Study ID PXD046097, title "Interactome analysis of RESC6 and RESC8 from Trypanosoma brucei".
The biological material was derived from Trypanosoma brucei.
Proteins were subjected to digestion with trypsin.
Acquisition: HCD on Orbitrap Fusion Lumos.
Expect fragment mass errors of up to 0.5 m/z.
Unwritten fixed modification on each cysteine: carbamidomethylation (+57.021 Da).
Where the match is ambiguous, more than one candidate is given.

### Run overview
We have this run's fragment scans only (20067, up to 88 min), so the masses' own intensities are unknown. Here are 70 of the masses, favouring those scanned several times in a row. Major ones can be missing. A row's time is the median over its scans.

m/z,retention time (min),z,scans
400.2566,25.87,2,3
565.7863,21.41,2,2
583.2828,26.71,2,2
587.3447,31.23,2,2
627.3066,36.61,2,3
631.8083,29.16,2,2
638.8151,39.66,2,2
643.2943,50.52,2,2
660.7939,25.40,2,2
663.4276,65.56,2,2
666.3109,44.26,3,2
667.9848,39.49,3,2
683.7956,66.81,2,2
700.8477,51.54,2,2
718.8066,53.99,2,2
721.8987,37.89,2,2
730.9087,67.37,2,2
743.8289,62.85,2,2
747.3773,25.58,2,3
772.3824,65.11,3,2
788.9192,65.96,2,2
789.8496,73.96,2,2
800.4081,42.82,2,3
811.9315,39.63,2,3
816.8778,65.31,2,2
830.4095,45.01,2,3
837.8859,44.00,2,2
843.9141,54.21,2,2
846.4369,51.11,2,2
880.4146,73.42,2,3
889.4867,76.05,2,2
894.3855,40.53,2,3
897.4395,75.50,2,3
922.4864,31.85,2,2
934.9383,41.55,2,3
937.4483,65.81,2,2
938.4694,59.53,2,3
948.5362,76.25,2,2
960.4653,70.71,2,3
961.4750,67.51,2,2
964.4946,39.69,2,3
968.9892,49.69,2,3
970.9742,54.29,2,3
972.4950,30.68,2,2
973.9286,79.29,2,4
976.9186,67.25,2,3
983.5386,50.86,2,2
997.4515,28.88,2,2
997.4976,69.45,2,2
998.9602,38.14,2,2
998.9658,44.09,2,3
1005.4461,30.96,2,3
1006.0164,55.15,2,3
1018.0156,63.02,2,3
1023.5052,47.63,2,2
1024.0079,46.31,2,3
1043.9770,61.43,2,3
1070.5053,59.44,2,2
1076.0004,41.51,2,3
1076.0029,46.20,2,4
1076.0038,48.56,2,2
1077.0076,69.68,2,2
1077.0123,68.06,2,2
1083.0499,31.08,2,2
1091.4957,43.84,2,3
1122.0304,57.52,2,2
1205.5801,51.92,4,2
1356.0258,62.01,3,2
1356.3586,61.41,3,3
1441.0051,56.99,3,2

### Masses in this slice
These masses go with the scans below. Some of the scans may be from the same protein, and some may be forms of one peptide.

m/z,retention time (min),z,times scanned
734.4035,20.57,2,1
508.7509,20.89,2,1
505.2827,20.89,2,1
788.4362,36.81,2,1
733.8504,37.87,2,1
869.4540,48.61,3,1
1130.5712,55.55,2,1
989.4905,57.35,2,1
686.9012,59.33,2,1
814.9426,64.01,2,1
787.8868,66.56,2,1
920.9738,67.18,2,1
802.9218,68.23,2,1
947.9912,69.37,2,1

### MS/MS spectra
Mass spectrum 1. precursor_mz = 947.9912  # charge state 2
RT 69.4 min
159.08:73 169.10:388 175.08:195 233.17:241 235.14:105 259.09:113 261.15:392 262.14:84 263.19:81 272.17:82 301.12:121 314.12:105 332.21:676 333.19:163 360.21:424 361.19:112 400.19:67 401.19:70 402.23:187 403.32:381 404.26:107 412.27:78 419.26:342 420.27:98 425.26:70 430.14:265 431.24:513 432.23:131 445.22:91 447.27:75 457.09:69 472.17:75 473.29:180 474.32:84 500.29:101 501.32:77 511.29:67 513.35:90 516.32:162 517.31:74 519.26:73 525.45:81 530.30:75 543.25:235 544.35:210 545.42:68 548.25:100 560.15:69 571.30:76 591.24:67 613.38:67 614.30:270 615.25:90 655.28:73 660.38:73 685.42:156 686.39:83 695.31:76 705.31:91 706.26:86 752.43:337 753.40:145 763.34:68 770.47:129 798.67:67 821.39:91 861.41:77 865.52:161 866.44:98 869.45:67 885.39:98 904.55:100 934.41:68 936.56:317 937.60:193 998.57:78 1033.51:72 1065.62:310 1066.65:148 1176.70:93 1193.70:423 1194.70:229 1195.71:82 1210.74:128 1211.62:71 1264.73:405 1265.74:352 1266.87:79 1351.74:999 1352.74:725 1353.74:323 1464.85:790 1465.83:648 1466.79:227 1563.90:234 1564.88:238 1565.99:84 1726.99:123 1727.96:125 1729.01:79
Marked peaks:
175.08	y1+ +R
419.26	y3+ +PF
548.25	y4+ +E
695.31	y5+ +F
752.43	y6+ +G
865.52	y7+ +L
936.56	y8+ +A
1065.62	y9+ +E
1193.70	y10+ +Q
1264.73	y11+ +A
1351.74	y12+ +S
1464.85	y13+ +L
1563.90	y14+ +V
1726.99	y15+ +Y
169.10	b2+ +AP
332.21	b3+ +Y
431.24	b4+ +V
544.35	b5+ +L
402.23	y3-NH3+
530.30	y4-H2O+
1176.70	y10-NH3+
314.12	b3-H2O+
613.38	b6-H2O+
685.42	b7-NH3+
403.32	a4+
516.32	a5+
420.27	y3+ M+1
432.23	b4+ M+1
545.42	b5+ M+1
686.39	b7-NH3+ M+1
753.40	y6+ M+1
866.44	y7+ M+1
937.60	y8+ M+1
1066.65	y9+ M+1
1194.70	y10+ M+1
1265.74	y11+ M+1
1352.74	y12+ M+1
1465.83	y13+ M+1
1564.88	y14+ M+1
1727.96	y15+ M+1
Rank 1: APYVLSAQEALGFEPFR - 0.99
Protein: Cyclic nucleotide-binding domain-containing protein (Tb03.48K5.800, Q582N5)

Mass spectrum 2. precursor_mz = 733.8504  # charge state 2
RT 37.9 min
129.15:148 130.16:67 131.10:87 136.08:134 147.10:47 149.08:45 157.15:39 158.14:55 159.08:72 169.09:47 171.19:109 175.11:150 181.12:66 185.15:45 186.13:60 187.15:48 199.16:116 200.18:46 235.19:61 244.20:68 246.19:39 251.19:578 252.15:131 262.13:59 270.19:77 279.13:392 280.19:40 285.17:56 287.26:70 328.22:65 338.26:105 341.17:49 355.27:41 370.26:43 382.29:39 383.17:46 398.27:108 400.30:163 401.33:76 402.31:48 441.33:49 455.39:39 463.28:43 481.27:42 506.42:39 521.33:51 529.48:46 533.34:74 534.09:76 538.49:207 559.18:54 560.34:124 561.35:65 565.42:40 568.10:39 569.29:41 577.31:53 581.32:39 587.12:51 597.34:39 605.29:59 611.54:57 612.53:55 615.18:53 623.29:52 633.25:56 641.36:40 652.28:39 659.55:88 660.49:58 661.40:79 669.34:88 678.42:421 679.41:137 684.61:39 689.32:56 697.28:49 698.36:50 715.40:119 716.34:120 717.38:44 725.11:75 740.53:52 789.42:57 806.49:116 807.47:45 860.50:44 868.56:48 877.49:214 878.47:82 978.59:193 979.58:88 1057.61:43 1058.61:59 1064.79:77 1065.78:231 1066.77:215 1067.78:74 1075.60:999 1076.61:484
Marked peaks:
175.11	y1+ +R
338.26	y2+ +Y
581.32	y4+ +NE
678.42	y5+ +P
806.49	y6+ +Q
877.49	y7+ +A
978.59	y8+ +T
1075.60	y9+ +P
538.49	y9++
279.13	b2+ +DY
157.15	y1-H2O+
158.14	y1-NH3+
860.50	y7-NH3+
1057.61	y9-H2O+
1058.61	y9-NH3+
868.56	b8-H2O+
251.19	a2+
136.08	imm. Y
679.41	y5+ M+1
807.47	y6+ M+1
878.47	y7+ M+1
979.58	y8+ M+1
1076.61	y9+ M+1
Rank 1: DYIPTAQPNEYR - 0.99
Protein: Uncharacterized protein (Tb10.6k15.3580, Q38AQ1)

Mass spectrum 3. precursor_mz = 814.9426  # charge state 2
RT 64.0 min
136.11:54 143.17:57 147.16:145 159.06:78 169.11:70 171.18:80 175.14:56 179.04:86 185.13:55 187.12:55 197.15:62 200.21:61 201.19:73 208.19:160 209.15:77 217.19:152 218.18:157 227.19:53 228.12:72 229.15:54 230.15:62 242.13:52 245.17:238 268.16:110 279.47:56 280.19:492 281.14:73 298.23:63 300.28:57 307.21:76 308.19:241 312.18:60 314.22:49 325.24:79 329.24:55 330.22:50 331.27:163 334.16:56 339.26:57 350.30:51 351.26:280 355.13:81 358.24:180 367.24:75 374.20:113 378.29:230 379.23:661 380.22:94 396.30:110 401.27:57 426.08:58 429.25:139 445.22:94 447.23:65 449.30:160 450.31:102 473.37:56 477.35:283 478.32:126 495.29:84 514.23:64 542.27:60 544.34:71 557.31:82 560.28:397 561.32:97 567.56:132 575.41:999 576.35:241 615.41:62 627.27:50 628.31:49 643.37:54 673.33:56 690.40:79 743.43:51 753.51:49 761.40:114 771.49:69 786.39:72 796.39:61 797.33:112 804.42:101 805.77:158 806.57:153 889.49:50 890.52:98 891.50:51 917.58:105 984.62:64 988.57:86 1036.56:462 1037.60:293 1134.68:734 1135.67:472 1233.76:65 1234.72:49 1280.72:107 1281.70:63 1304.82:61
Marked peaks:
147.16	y1+ +K
218.18	y2+ +A
331.27	y3+ +L
575.41	y5+ +PF
690.40	y6+ +D
761.40	y7+ +A
890.52	y8+ +E
1037.60	y9+ +F
1134.68	y10+ +P
1233.76	y11+ +V
1304.82	y12+ +A
325.24	b3+ +QPV
396.30	b4+ +A
495.29	b5+ +V
200.21	y2-H2O+
201.19	y2-NH3+
314.22	y3-NH3+
557.31	y5-H2O+
673.33	y6-NH3+
743.43	y7-H2O+
208.19	b2-H2O+
307.21	b3-H2O+
308.19	b3-NH3+
378.29	b4-H2O+
379.23	b4-NH3+
477.35	b5-H2O+
1036.56	b10-H2O+
1280.72	b12-H2O+
478.32	y4+ or b5-NH3+
380.22	b4-NH3+ M+1
576.35	y5+ M+1
891.50	y8+ M+1
1135.67	y10+ M+1
1234.72	y11+ M+1
Rank 1: QPVAVPFEADPFLAK - 0.99
Protein: Cyclic nucleotide-binding domain-containing protein (Tb03.48K5.800, Q582N5)

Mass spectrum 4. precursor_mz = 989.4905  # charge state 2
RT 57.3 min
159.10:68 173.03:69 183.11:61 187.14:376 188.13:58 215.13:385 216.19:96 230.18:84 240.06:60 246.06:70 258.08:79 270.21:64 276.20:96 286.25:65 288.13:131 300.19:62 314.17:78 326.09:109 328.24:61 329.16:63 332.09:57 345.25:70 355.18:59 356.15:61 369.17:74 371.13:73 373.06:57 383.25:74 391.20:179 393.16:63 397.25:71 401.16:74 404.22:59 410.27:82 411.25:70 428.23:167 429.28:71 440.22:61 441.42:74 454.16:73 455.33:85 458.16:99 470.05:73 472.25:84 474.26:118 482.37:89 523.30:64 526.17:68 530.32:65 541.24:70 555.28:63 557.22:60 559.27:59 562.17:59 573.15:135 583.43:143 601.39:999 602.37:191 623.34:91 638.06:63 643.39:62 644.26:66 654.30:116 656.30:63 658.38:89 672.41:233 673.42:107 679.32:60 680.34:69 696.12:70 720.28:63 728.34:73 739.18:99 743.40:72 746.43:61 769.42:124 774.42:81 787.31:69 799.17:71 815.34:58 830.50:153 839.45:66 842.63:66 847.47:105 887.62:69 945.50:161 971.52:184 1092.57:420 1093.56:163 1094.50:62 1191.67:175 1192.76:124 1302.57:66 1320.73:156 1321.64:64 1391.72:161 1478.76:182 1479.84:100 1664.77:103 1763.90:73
Marked peaks:
276.20	y2+ +EK
391.20	y3+ +D
601.39	y5+ +PI
672.41	y6+ +A
743.40	y7+ +A
830.50	y8+ +S
945.50	y9+ +D
1092.57	y10+ +F
1191.67	y11+ +V
1320.73	y12+ +E
1391.72	y13+ +A
1478.76	y14+ +S
1664.77	y16+ +DA
1763.90	y17+ +V
215.13	b2+ +TL
314.17	b3+ +V
429.28	b4+ +D
658.38	b7+ +ASA
787.31	b8+ +E
583.43	y5-H2O+
654.30	y6-H2O+
482.37	b5-H2O+
769.42	b8-H2O+
187.14	a2+
286.25	a3+
472.25	a5+
559.27	a6+
602.37	y5+ M+1
673.42	y6+ M+1
1093.56	y10+ M+1
1192.76	y11+ M+1
1321.64	y12+ M+1
1479.84	y14+ M+1
Rank 1: TLVDASAEVFDSAAPIDEK - 0.99
Protein: Cyclic nucleotide-binding domain-containing protein (Tb03.48K5.800, Q582N5)

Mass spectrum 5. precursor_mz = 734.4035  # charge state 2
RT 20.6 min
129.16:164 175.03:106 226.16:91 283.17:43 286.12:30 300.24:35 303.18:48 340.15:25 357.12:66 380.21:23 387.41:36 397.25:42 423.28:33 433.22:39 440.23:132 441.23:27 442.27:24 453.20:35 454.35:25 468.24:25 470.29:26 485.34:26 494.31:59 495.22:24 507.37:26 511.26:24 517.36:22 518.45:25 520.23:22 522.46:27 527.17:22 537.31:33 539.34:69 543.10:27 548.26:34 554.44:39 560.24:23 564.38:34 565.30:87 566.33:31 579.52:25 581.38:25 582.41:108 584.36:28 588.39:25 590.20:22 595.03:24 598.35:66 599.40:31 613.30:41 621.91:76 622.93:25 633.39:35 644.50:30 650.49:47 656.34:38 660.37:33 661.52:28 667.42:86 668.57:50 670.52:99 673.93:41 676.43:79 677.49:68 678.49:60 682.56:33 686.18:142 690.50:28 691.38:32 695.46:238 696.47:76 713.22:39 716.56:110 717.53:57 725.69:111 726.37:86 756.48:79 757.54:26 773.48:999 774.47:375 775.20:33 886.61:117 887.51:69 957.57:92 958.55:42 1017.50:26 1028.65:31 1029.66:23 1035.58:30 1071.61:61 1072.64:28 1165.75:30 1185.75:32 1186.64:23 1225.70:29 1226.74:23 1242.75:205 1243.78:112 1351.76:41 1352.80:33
Marked peaks:
175.03	y1+ +R
303.18	y2+ +Q
440.23	y3+ +H
539.34	y4+ +V
676.43	y5+ +H
773.48	y6+ +P
886.61	y7+ +I
957.57	y8+ +A
1071.61	y9+ +N
1185.75	y10+ +N
1242.75	y11+ +G
686.18	y12++ +K
226.16	b2+ +PK
283.17	b3+ +G
397.25	b4+ +N
511.26	b5+ +N
582.41	b6+ +A
695.46	b7+ +I
1028.65	b10+ +PHV
1165.75	b11+ +H
423.28	y3-NH3+
756.48	y6-NH3+
1225.70	y11-NH3+
380.21	b4-NH3+
494.31	b5-NH3+
564.38	b6-H2O+
565.30	b6-NH3+
667.42	a7+
725.69	precursor-H2O++
726.37	precursor-NH3++
441.23	y3+ M+1
495.22	b5-NH3+ M+1
566.33	b6-NH3+ M+1
696.47	b7+ M+1
757.54	y6-NH3+ M+1
774.47	y6+ M+1
887.51	y7+ M+1
958.55	y8+ M+1
1029.66	b10+ M+1
1072.64	y9+ M+1
1186.64	y10+ M+1
1226.74	y11-NH3+ M+1
1243.78	y11+ M+1
Rank 1: PKGNNAIPHVHQR - 0.99
Protein: 60S ribosomal protein L13 (Tb03.3K10.380, Q57V55)

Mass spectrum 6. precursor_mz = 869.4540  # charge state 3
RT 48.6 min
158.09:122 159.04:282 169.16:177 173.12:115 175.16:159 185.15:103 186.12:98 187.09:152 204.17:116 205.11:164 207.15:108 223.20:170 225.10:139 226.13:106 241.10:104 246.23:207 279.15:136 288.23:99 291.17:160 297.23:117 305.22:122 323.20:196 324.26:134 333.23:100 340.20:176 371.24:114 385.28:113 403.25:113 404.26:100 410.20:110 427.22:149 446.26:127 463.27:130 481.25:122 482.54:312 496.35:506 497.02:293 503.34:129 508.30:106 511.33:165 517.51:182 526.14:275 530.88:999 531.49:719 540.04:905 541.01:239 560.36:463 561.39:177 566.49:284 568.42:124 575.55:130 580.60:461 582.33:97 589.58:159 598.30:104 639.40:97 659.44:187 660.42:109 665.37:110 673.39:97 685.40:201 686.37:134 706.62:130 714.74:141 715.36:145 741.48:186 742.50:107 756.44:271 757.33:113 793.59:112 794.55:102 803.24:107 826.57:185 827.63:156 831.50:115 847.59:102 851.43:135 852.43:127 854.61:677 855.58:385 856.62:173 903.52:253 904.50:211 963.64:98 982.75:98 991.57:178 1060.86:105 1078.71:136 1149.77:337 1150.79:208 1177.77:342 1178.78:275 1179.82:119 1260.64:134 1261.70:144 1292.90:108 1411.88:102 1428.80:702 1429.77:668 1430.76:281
Marked peaks:
204.17	y2+ +GK
291.17	y3+ +S
511.33	y5+ +GY
598.30	y6+ +S
685.40	y7+ +S
756.44	y8+ +A
903.52	y9+ +F
1261.70	y13+
715.36	y15++ +PA
403.25	b3+ +FVR
741.48	b7+
854.61	b8+ +L
991.57	b9+ +H
496.35	b9++
1078.71	b10+ +S
540.04	b10++
1177.77	b11+ +V
589.58	b11++
673.39	b13++ +PA
803.24	b16++ +GN[+0.9840]S
385.28	b3-H2O+
826.57	a8+
963.64	a9+
1149.77	b23-H2O++ or a11+
742.50	b7+ M+1
757.33	y8+ M+1
855.58	b8+ M+1
1178.78	b11+ M+1
Rank 1: FVRPIGALHSVPAGN[+0.9840]SVFASSGYSGK - 0.95
Protein: Glycosylphosphatidylinositol (GPI) anchor, putative (Tb04.29M18.520, Q583K1)

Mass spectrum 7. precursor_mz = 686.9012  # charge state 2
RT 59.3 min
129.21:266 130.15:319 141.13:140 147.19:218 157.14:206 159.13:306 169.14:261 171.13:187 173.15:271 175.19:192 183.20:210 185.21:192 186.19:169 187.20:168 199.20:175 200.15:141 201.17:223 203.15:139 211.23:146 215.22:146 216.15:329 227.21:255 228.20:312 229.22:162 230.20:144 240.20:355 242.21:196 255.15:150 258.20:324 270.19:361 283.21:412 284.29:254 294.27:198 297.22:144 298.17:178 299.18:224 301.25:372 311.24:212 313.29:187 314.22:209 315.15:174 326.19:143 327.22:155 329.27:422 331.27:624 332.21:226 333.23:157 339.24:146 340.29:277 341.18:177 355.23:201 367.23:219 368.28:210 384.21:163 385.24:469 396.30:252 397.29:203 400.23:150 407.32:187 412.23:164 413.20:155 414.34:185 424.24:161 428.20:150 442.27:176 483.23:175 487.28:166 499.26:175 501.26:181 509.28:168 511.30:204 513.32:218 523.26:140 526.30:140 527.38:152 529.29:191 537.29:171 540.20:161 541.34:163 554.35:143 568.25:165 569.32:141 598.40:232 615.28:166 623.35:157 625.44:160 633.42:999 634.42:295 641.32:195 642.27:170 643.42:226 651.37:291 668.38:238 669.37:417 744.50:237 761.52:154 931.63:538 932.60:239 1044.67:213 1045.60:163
Marked peaks:
147.19	y1+ +K
294.27	y2+ +F
407.32	y3+ +L
633.42	y5+ +PE
761.52	y6+ +Q
931.63	y8+ +GL
1044.67	y9+ +L
201.17	b2+ +LS
258.20	b3+ +G
329.27	b4+ +A
442.27	b5+ +L
499.26	b6+ +G
183.20	b2-H2O+
240.20	b3-H2O+
311.24	b4-H2O+
424.24	b5-H2O+
173.15	a2+
301.25	a4+
414.34	a5+
634.42	y5+ M+1
932.60	y8+ M+1
1045.60	y9+ M+1
Rank 1: LSGALGLQPELFK - 0.99
Protein: Cyclic nucleotide-binding domain-containing protein (Tb03.48K5.800, Q582N5)

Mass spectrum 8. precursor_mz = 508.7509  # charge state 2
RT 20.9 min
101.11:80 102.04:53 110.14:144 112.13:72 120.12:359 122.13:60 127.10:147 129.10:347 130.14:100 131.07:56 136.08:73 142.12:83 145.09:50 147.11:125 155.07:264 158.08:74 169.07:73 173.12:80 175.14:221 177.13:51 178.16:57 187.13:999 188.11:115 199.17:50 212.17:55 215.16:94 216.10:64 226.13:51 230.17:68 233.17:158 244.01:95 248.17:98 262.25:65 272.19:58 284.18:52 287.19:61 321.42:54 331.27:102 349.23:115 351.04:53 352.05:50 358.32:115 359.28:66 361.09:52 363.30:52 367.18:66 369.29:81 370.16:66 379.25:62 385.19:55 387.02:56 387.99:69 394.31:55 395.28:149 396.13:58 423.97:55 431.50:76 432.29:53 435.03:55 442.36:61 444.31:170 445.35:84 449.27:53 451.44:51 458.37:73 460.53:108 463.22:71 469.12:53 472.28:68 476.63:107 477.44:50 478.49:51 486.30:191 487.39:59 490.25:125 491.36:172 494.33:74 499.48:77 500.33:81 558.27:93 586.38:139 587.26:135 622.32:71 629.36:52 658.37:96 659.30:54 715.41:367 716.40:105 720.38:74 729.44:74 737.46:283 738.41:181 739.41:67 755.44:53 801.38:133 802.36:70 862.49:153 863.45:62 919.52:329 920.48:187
Marked peaks:
175.14	y1+ +R
262.25	y2+ +S
349.23	y3+ +S
486.30	y4+ +H
658.37	y6+ +AT
715.41	y7+ +G
358.32	y7++
862.49	y8+ +F
919.52	y9+ +G
460.53	y9++
155.07	b2+ +PG
755.44	b8+
284.18	b3-H2O+
737.46	b8-H2O+
127.10	a2+
331.27	a4+
110.14	imm. H
120.12	imm. F
487.39	y4+ M+1
659.30	y6+ M+1
716.40	y7+ M+1
863.45	y8+ M+1
920.48	y9+ M+1
Rank 1: PGFGATHSSR - 0.99
Protein: 40S ribosomal protein S15, putative (Tb07.22O10.360, Q57XN7)

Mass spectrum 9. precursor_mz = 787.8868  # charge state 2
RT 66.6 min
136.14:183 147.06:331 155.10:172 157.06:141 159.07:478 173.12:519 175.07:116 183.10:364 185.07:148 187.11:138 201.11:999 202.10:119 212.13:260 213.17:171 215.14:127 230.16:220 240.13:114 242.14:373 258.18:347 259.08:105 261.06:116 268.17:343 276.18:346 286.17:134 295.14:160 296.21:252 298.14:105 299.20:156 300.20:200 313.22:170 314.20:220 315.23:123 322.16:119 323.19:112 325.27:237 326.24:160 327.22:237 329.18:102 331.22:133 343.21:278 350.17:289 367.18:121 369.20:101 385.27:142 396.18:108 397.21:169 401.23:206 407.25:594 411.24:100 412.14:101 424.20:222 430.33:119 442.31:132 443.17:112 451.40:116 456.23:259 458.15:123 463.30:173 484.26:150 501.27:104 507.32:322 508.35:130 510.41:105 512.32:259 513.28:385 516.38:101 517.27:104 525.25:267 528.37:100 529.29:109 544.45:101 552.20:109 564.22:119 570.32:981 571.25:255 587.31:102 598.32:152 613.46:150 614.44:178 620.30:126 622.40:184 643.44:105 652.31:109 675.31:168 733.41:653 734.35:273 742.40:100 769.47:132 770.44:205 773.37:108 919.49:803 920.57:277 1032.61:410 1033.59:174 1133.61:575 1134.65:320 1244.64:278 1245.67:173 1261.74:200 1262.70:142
Marked peaks:
147.06	y1+ +K
276.18	y2+ +E
407.25	y3+ +M
570.32	y4+ +Y
733.41	y5+ +Y
919.49	y6+ +W
1032.61	y7+ +L
1133.61	y8+ +T
1261.74	y9+ +Q
201.11	b2+ +EA
314.20	b3+ +I
442.31	b4+ +Q
258.18	y2-H2O+
1244.64	y9-NH3+
183.10	b2-H2O+
296.21	b3-H2O+
424.20	b4-H2O+
525.25	b5-H2O+
173.12	a2+
286.17	a3+
136.14	imm. Y
159.07	imm. W
571.25	y4+ M+1
734.35	y5+ M+1
920.57	y6+ M+1
1033.59	y7+ M+1
1134.65	y8+ M+1
1245.67	y9-NH3+ M+1
1262.70	y9+ M+1
Rank 1: EAIQTLWYYMEK - 0.99
Protein: Amastin (Tb04.26G5.300, Q585J8)

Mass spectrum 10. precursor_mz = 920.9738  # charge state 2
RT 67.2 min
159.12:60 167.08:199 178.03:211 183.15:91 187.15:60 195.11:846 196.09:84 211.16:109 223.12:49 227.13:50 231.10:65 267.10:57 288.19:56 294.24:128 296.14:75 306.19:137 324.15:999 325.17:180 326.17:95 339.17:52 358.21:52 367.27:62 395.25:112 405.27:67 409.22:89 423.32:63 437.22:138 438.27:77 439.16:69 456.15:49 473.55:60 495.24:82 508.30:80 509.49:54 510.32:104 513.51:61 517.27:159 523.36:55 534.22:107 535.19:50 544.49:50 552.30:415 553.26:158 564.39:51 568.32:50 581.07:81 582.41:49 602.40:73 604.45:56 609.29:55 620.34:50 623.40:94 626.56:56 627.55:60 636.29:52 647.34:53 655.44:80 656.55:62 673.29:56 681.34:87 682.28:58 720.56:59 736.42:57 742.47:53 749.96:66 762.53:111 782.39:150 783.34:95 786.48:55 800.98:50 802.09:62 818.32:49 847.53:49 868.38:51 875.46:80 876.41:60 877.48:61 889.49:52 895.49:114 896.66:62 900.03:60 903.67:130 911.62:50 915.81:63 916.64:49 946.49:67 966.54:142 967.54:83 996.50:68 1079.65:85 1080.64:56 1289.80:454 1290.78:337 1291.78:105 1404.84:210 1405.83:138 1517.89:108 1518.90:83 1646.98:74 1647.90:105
Marked peaks:
294.24	y2+ +FK
423.32	y3+ +E
681.34	y5+ +EE
782.39	y6+ +T
895.49	y7+ +L
966.54	y8+ +A
1079.65	y9+ +L
1289.80	y11+ +PL
1404.84	y12+ +D
1517.89	y13+ +I
1646.98	y14+ +E
195.11	b2+ +GH
324.15	b3+ +E
437.22	b4+ +I
762.53	b7+ +DPL
875.46	b8+ +L
946.49	b9+ +A
581.07	b11++ +LT
405.27	y3-H2O+
877.48	y7-H2O+
306.19	b3-H2O+
167.08	a2+
296.14	a3+
409.22	a4+
847.53	a8+
534.22	b5-H2O+ or y4-H2O+
552.30	y4+ or b5+
783.34	y6+ M+1
896.66	y7+ M+1
967.54	y8+ M+1
1080.64	y9+ M+1
1290.78	y11+ M+1
1405.83	y12+ M+1
1518.90	y13+ M+1
Rank 1: GHEIDPLLALTEEEFK - 0.99
Protein: 40S ribosomal protein S15, putative (Tb07.22O10.360, Q57XN7)

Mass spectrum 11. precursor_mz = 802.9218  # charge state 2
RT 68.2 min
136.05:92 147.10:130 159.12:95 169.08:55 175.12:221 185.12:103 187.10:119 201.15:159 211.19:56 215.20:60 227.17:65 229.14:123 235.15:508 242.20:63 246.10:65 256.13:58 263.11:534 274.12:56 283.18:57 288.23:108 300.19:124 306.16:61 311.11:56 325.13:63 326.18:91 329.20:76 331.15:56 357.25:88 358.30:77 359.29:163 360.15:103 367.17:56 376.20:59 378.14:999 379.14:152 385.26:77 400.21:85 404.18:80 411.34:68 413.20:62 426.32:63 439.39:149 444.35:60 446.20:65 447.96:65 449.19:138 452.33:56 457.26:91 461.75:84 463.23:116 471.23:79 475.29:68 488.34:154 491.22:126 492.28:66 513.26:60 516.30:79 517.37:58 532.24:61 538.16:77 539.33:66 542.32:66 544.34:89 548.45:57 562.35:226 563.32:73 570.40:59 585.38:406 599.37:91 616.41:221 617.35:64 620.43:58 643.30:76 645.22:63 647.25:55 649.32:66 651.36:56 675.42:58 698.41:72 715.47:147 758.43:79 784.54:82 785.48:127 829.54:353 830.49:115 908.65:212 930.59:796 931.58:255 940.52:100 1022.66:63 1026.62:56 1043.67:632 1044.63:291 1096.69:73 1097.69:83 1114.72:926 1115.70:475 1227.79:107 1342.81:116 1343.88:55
Marked peaks:
175.12	y1+ +R
288.23	y2+ +L
359.29	y3+ +A
488.34	y4+ +E
616.41	y5+ +Q
715.47	y6+ +V
829.54	y7+ +N
930.59	y8+ +T
1043.67	y9+ +L
1114.72	y10+ +A
1227.79	y11+ +I
1342.81	y12+ +D
263.11	b2+ +DF
378.14	b3+ +D
491.22	b4+ +I
562.35	b5+ +A
675.42	b6+ +L
471.23	y4-NH3+
599.37	y5-NH3+
698.41	y6-NH3+
1026.62	y9-NH3+
1096.69	y10-H2O+
1097.69	y10-NH3+
544.34	b5-H2O+
758.43	b7-H2O+
235.15	a2+
463.23	a4+
379.14	b3+ M+1
563.32	b5+ M+1
617.35	y5+ M+1
830.49	y7+ M+1
931.58	y8+ M+1
1044.63	y9+ M+1
1115.70	y10+ M+1
1343.88	y12+ M+1
Rank 1: DFDIALTNVQEALR - 0.99
Protein: tryptophan--tRNA ligase (Tb08.26N11.840, Q581V8)

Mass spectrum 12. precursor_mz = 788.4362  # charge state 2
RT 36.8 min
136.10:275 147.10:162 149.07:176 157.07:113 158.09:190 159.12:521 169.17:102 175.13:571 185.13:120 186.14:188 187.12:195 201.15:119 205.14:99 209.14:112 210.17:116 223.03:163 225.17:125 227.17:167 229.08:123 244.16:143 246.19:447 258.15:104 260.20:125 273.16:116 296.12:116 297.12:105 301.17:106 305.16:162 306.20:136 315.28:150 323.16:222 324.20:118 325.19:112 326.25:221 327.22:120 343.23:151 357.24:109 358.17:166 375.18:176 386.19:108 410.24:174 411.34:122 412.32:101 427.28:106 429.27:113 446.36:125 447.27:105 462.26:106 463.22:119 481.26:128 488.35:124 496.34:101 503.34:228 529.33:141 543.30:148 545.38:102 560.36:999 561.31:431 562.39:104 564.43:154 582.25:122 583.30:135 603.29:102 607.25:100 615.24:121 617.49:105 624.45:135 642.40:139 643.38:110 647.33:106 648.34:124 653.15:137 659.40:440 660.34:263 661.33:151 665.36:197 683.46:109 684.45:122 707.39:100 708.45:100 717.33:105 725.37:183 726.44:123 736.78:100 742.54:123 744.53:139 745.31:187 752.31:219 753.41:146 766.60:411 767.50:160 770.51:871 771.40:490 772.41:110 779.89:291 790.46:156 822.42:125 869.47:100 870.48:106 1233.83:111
Marked peaks:
175.13	y1+ +R
246.19	y2+ +A
343.23	y3+ +P
543.30	y5+ +VT
770.51	y8+ +GGL
869.47	y9+ +V
244.16	b2+ +SR
707.39	b7+
1233.83	b13+
157.07	y1-H2O+
158.09	y1-NH3+
326.25	y3-NH3+
227.17	b2-NH3+
446.36	b4-H2O+
136.10	imm. Y
771.40	y8+ M+1
Rank 1: SRYGTAAVGGLVTPAR - 0.99
Protein: 60S ribosomal protein L13 (Tb03.3K10.380, Q57V55)

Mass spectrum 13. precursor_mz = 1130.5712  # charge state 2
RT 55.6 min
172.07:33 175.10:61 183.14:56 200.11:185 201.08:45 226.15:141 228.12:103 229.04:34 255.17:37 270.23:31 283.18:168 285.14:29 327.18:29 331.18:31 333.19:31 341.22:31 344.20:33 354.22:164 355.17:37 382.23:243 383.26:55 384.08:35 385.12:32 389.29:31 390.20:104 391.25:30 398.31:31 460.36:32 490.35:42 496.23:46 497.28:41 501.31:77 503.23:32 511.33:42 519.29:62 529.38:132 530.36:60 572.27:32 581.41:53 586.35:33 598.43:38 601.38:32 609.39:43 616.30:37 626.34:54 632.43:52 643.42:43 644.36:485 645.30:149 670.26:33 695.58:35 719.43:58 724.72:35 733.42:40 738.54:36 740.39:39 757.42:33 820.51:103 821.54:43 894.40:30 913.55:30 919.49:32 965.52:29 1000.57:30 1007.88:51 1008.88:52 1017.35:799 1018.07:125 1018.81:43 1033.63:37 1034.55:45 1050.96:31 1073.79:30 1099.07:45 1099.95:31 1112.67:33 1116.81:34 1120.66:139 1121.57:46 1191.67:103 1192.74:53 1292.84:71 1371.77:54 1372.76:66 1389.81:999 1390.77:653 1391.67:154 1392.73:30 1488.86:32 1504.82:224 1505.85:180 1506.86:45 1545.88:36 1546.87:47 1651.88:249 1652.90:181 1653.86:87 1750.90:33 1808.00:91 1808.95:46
Marked peaks:
175.10	y1+ +R
390.20	y3+ +SQ
519.29	y4+ +E
632.43	y5+ +L
719.43	y6+ +S
820.51	y7+ +T
919.49	y8+ +V
1033.63	y9+ +N
1120.66	y10+ +S
1191.67	y11+ +A
1292.84	y12+ +T
1389.81	y13+ +P
695.58	y13++
1504.82	y14+ +D
1651.88	y15+ +F
1750.90	y16+ +V
1808.00	y17+ +G
1017.35	y20++ +PGA
1073.79	y21++ +I
228.12	b2+ +NI
382.23	b4+ +PG
609.39	b7+ +AGV
501.31	y4-H2O+
1371.77	y13-H2O+
1372.76	y13-NH3+
738.54	b8-H2O+
200.11	a2+
354.22	a4+
581.41	a7+
1112.67	a12+
383.26	b4+ M+1
391.25	y3+ M+1
821.54	y7+ M+1
1121.57	y10+ M+1
1192.74	y11+ M+1
1390.77	y13+ M+1
1505.85	y14+ M+1
1652.90	y15+ M+1
1808.95	y17+ M+1
Rank 1: NIPGAGVFDPTASNVTSLESQR - 0.99
Protein: Cyclic nucleotide-binding domain-containing protein (Tb03.48K5.800, Q582N5)

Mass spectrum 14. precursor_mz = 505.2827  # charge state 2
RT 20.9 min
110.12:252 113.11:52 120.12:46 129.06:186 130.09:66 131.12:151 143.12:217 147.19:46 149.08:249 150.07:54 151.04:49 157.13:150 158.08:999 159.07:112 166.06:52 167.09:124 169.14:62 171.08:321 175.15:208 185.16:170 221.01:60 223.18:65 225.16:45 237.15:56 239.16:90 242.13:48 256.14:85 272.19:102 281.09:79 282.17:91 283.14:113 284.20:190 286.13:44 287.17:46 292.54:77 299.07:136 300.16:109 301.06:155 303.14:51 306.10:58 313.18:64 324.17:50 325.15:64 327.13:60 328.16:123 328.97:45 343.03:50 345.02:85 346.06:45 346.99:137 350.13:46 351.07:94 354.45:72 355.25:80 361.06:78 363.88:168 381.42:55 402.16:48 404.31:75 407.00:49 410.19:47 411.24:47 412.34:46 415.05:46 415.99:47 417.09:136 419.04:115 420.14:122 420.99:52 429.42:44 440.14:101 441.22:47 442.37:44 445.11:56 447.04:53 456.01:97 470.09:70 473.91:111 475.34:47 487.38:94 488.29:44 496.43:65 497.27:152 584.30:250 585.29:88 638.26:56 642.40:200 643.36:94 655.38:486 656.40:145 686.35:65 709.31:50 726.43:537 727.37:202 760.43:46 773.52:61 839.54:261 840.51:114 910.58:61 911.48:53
Marked peaks:
175.15	y1+ +R
303.14	y2+ +Q
440.14	y3+ +H
497.27	y4+ +G
584.30	y5+ +S
655.38	y6+ +A
328.16	y6++
726.43	y7+ +A
363.88	y7++
839.54	y8+ +L
910.58	y9+ +A
456.01	y9++
171.08	b2+ +VA
284.20	b3+ +L
355.25	b4+ +A
157.13	y1-H2O+
158.08	y1-NH3+
286.13	y2-NH3+
709.31	y7-NH3+
143.12	a2+
256.14	a3+
110.12	imm. H
585.29	y5+ M+1
656.40	y6+ M+1
727.37	y7+ M+1
840.51	y8+ M+1
Rank 1: VALAASGHQR - 0.99
Protein: RNA-binding protein, putative (Tb11.03.0620, Q387K1)

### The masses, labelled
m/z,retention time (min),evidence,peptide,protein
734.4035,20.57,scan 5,PKGNNAIPHVHQR,Tb03.3K10.380
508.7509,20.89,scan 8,PGFGATHSSR,Tb07.22O10.360
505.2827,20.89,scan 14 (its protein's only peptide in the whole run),VALAASGHQR,"RNA-binding protein, putative (Q387K1) (rests on one peptide)"
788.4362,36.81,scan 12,SRYGTAAVGGLVTPAR,Tb03.3K10.380
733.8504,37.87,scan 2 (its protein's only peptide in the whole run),DYIPTAQPNEYR,Uncharacterized protein (Q38AQ1) (rests on one peptide)
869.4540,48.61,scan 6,FVRPIGALHSVPAGN[+0.9840]SVFASSGYSGK,Tb04.29M18.520
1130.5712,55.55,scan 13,NIPGAGVFDPTASNVTSLESQR,Tb03.48K5.800
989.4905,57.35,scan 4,TLVDASAEVFDSAAPIDEK,Tb03.48K5.800
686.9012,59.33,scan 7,LSGALGLQPELFK,Tb03.48K5.800
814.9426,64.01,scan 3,QPVAVPFEADPFLAK,Tb03.48K5.800
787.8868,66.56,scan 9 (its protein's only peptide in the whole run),EAIQTLWYYMEK,Tb04.26G5.300 (rests on one peptide)
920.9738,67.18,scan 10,GHEIDPLLALTEEEFK,Tb07.22O10.360
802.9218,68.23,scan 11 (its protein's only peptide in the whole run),DFDIALTNVQEALR,Tb08.26N11.840 (rests on one peptide)
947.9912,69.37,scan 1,APYVLSAQEALGFEPFR,Tb03.48K5.800

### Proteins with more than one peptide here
- Scans 1, 3, 4, 7 and 13: 5 peptides of Cyclic nucleotide-binding domain-containing protein (Tb03.48K5.800, Q582N5). These scans cover residues 103-121, 193-205, 257-273, 789-803 and 1260-1281 of its 1413 residues.
- Scans 5 and 12: 2 peptides of 60S ribosomal protein L13 (Tb03.3K10.380, Q57V55). These scans cover residues 13-25 and 167-182 of its 229 residues.
- Scans 8 and 10: 2 peptides of 40S ribosomal protein S15, putative (Tb07.22O10.360, Q57XN7). These scans cover residues 26-41 and 138-147 of its 152 residues.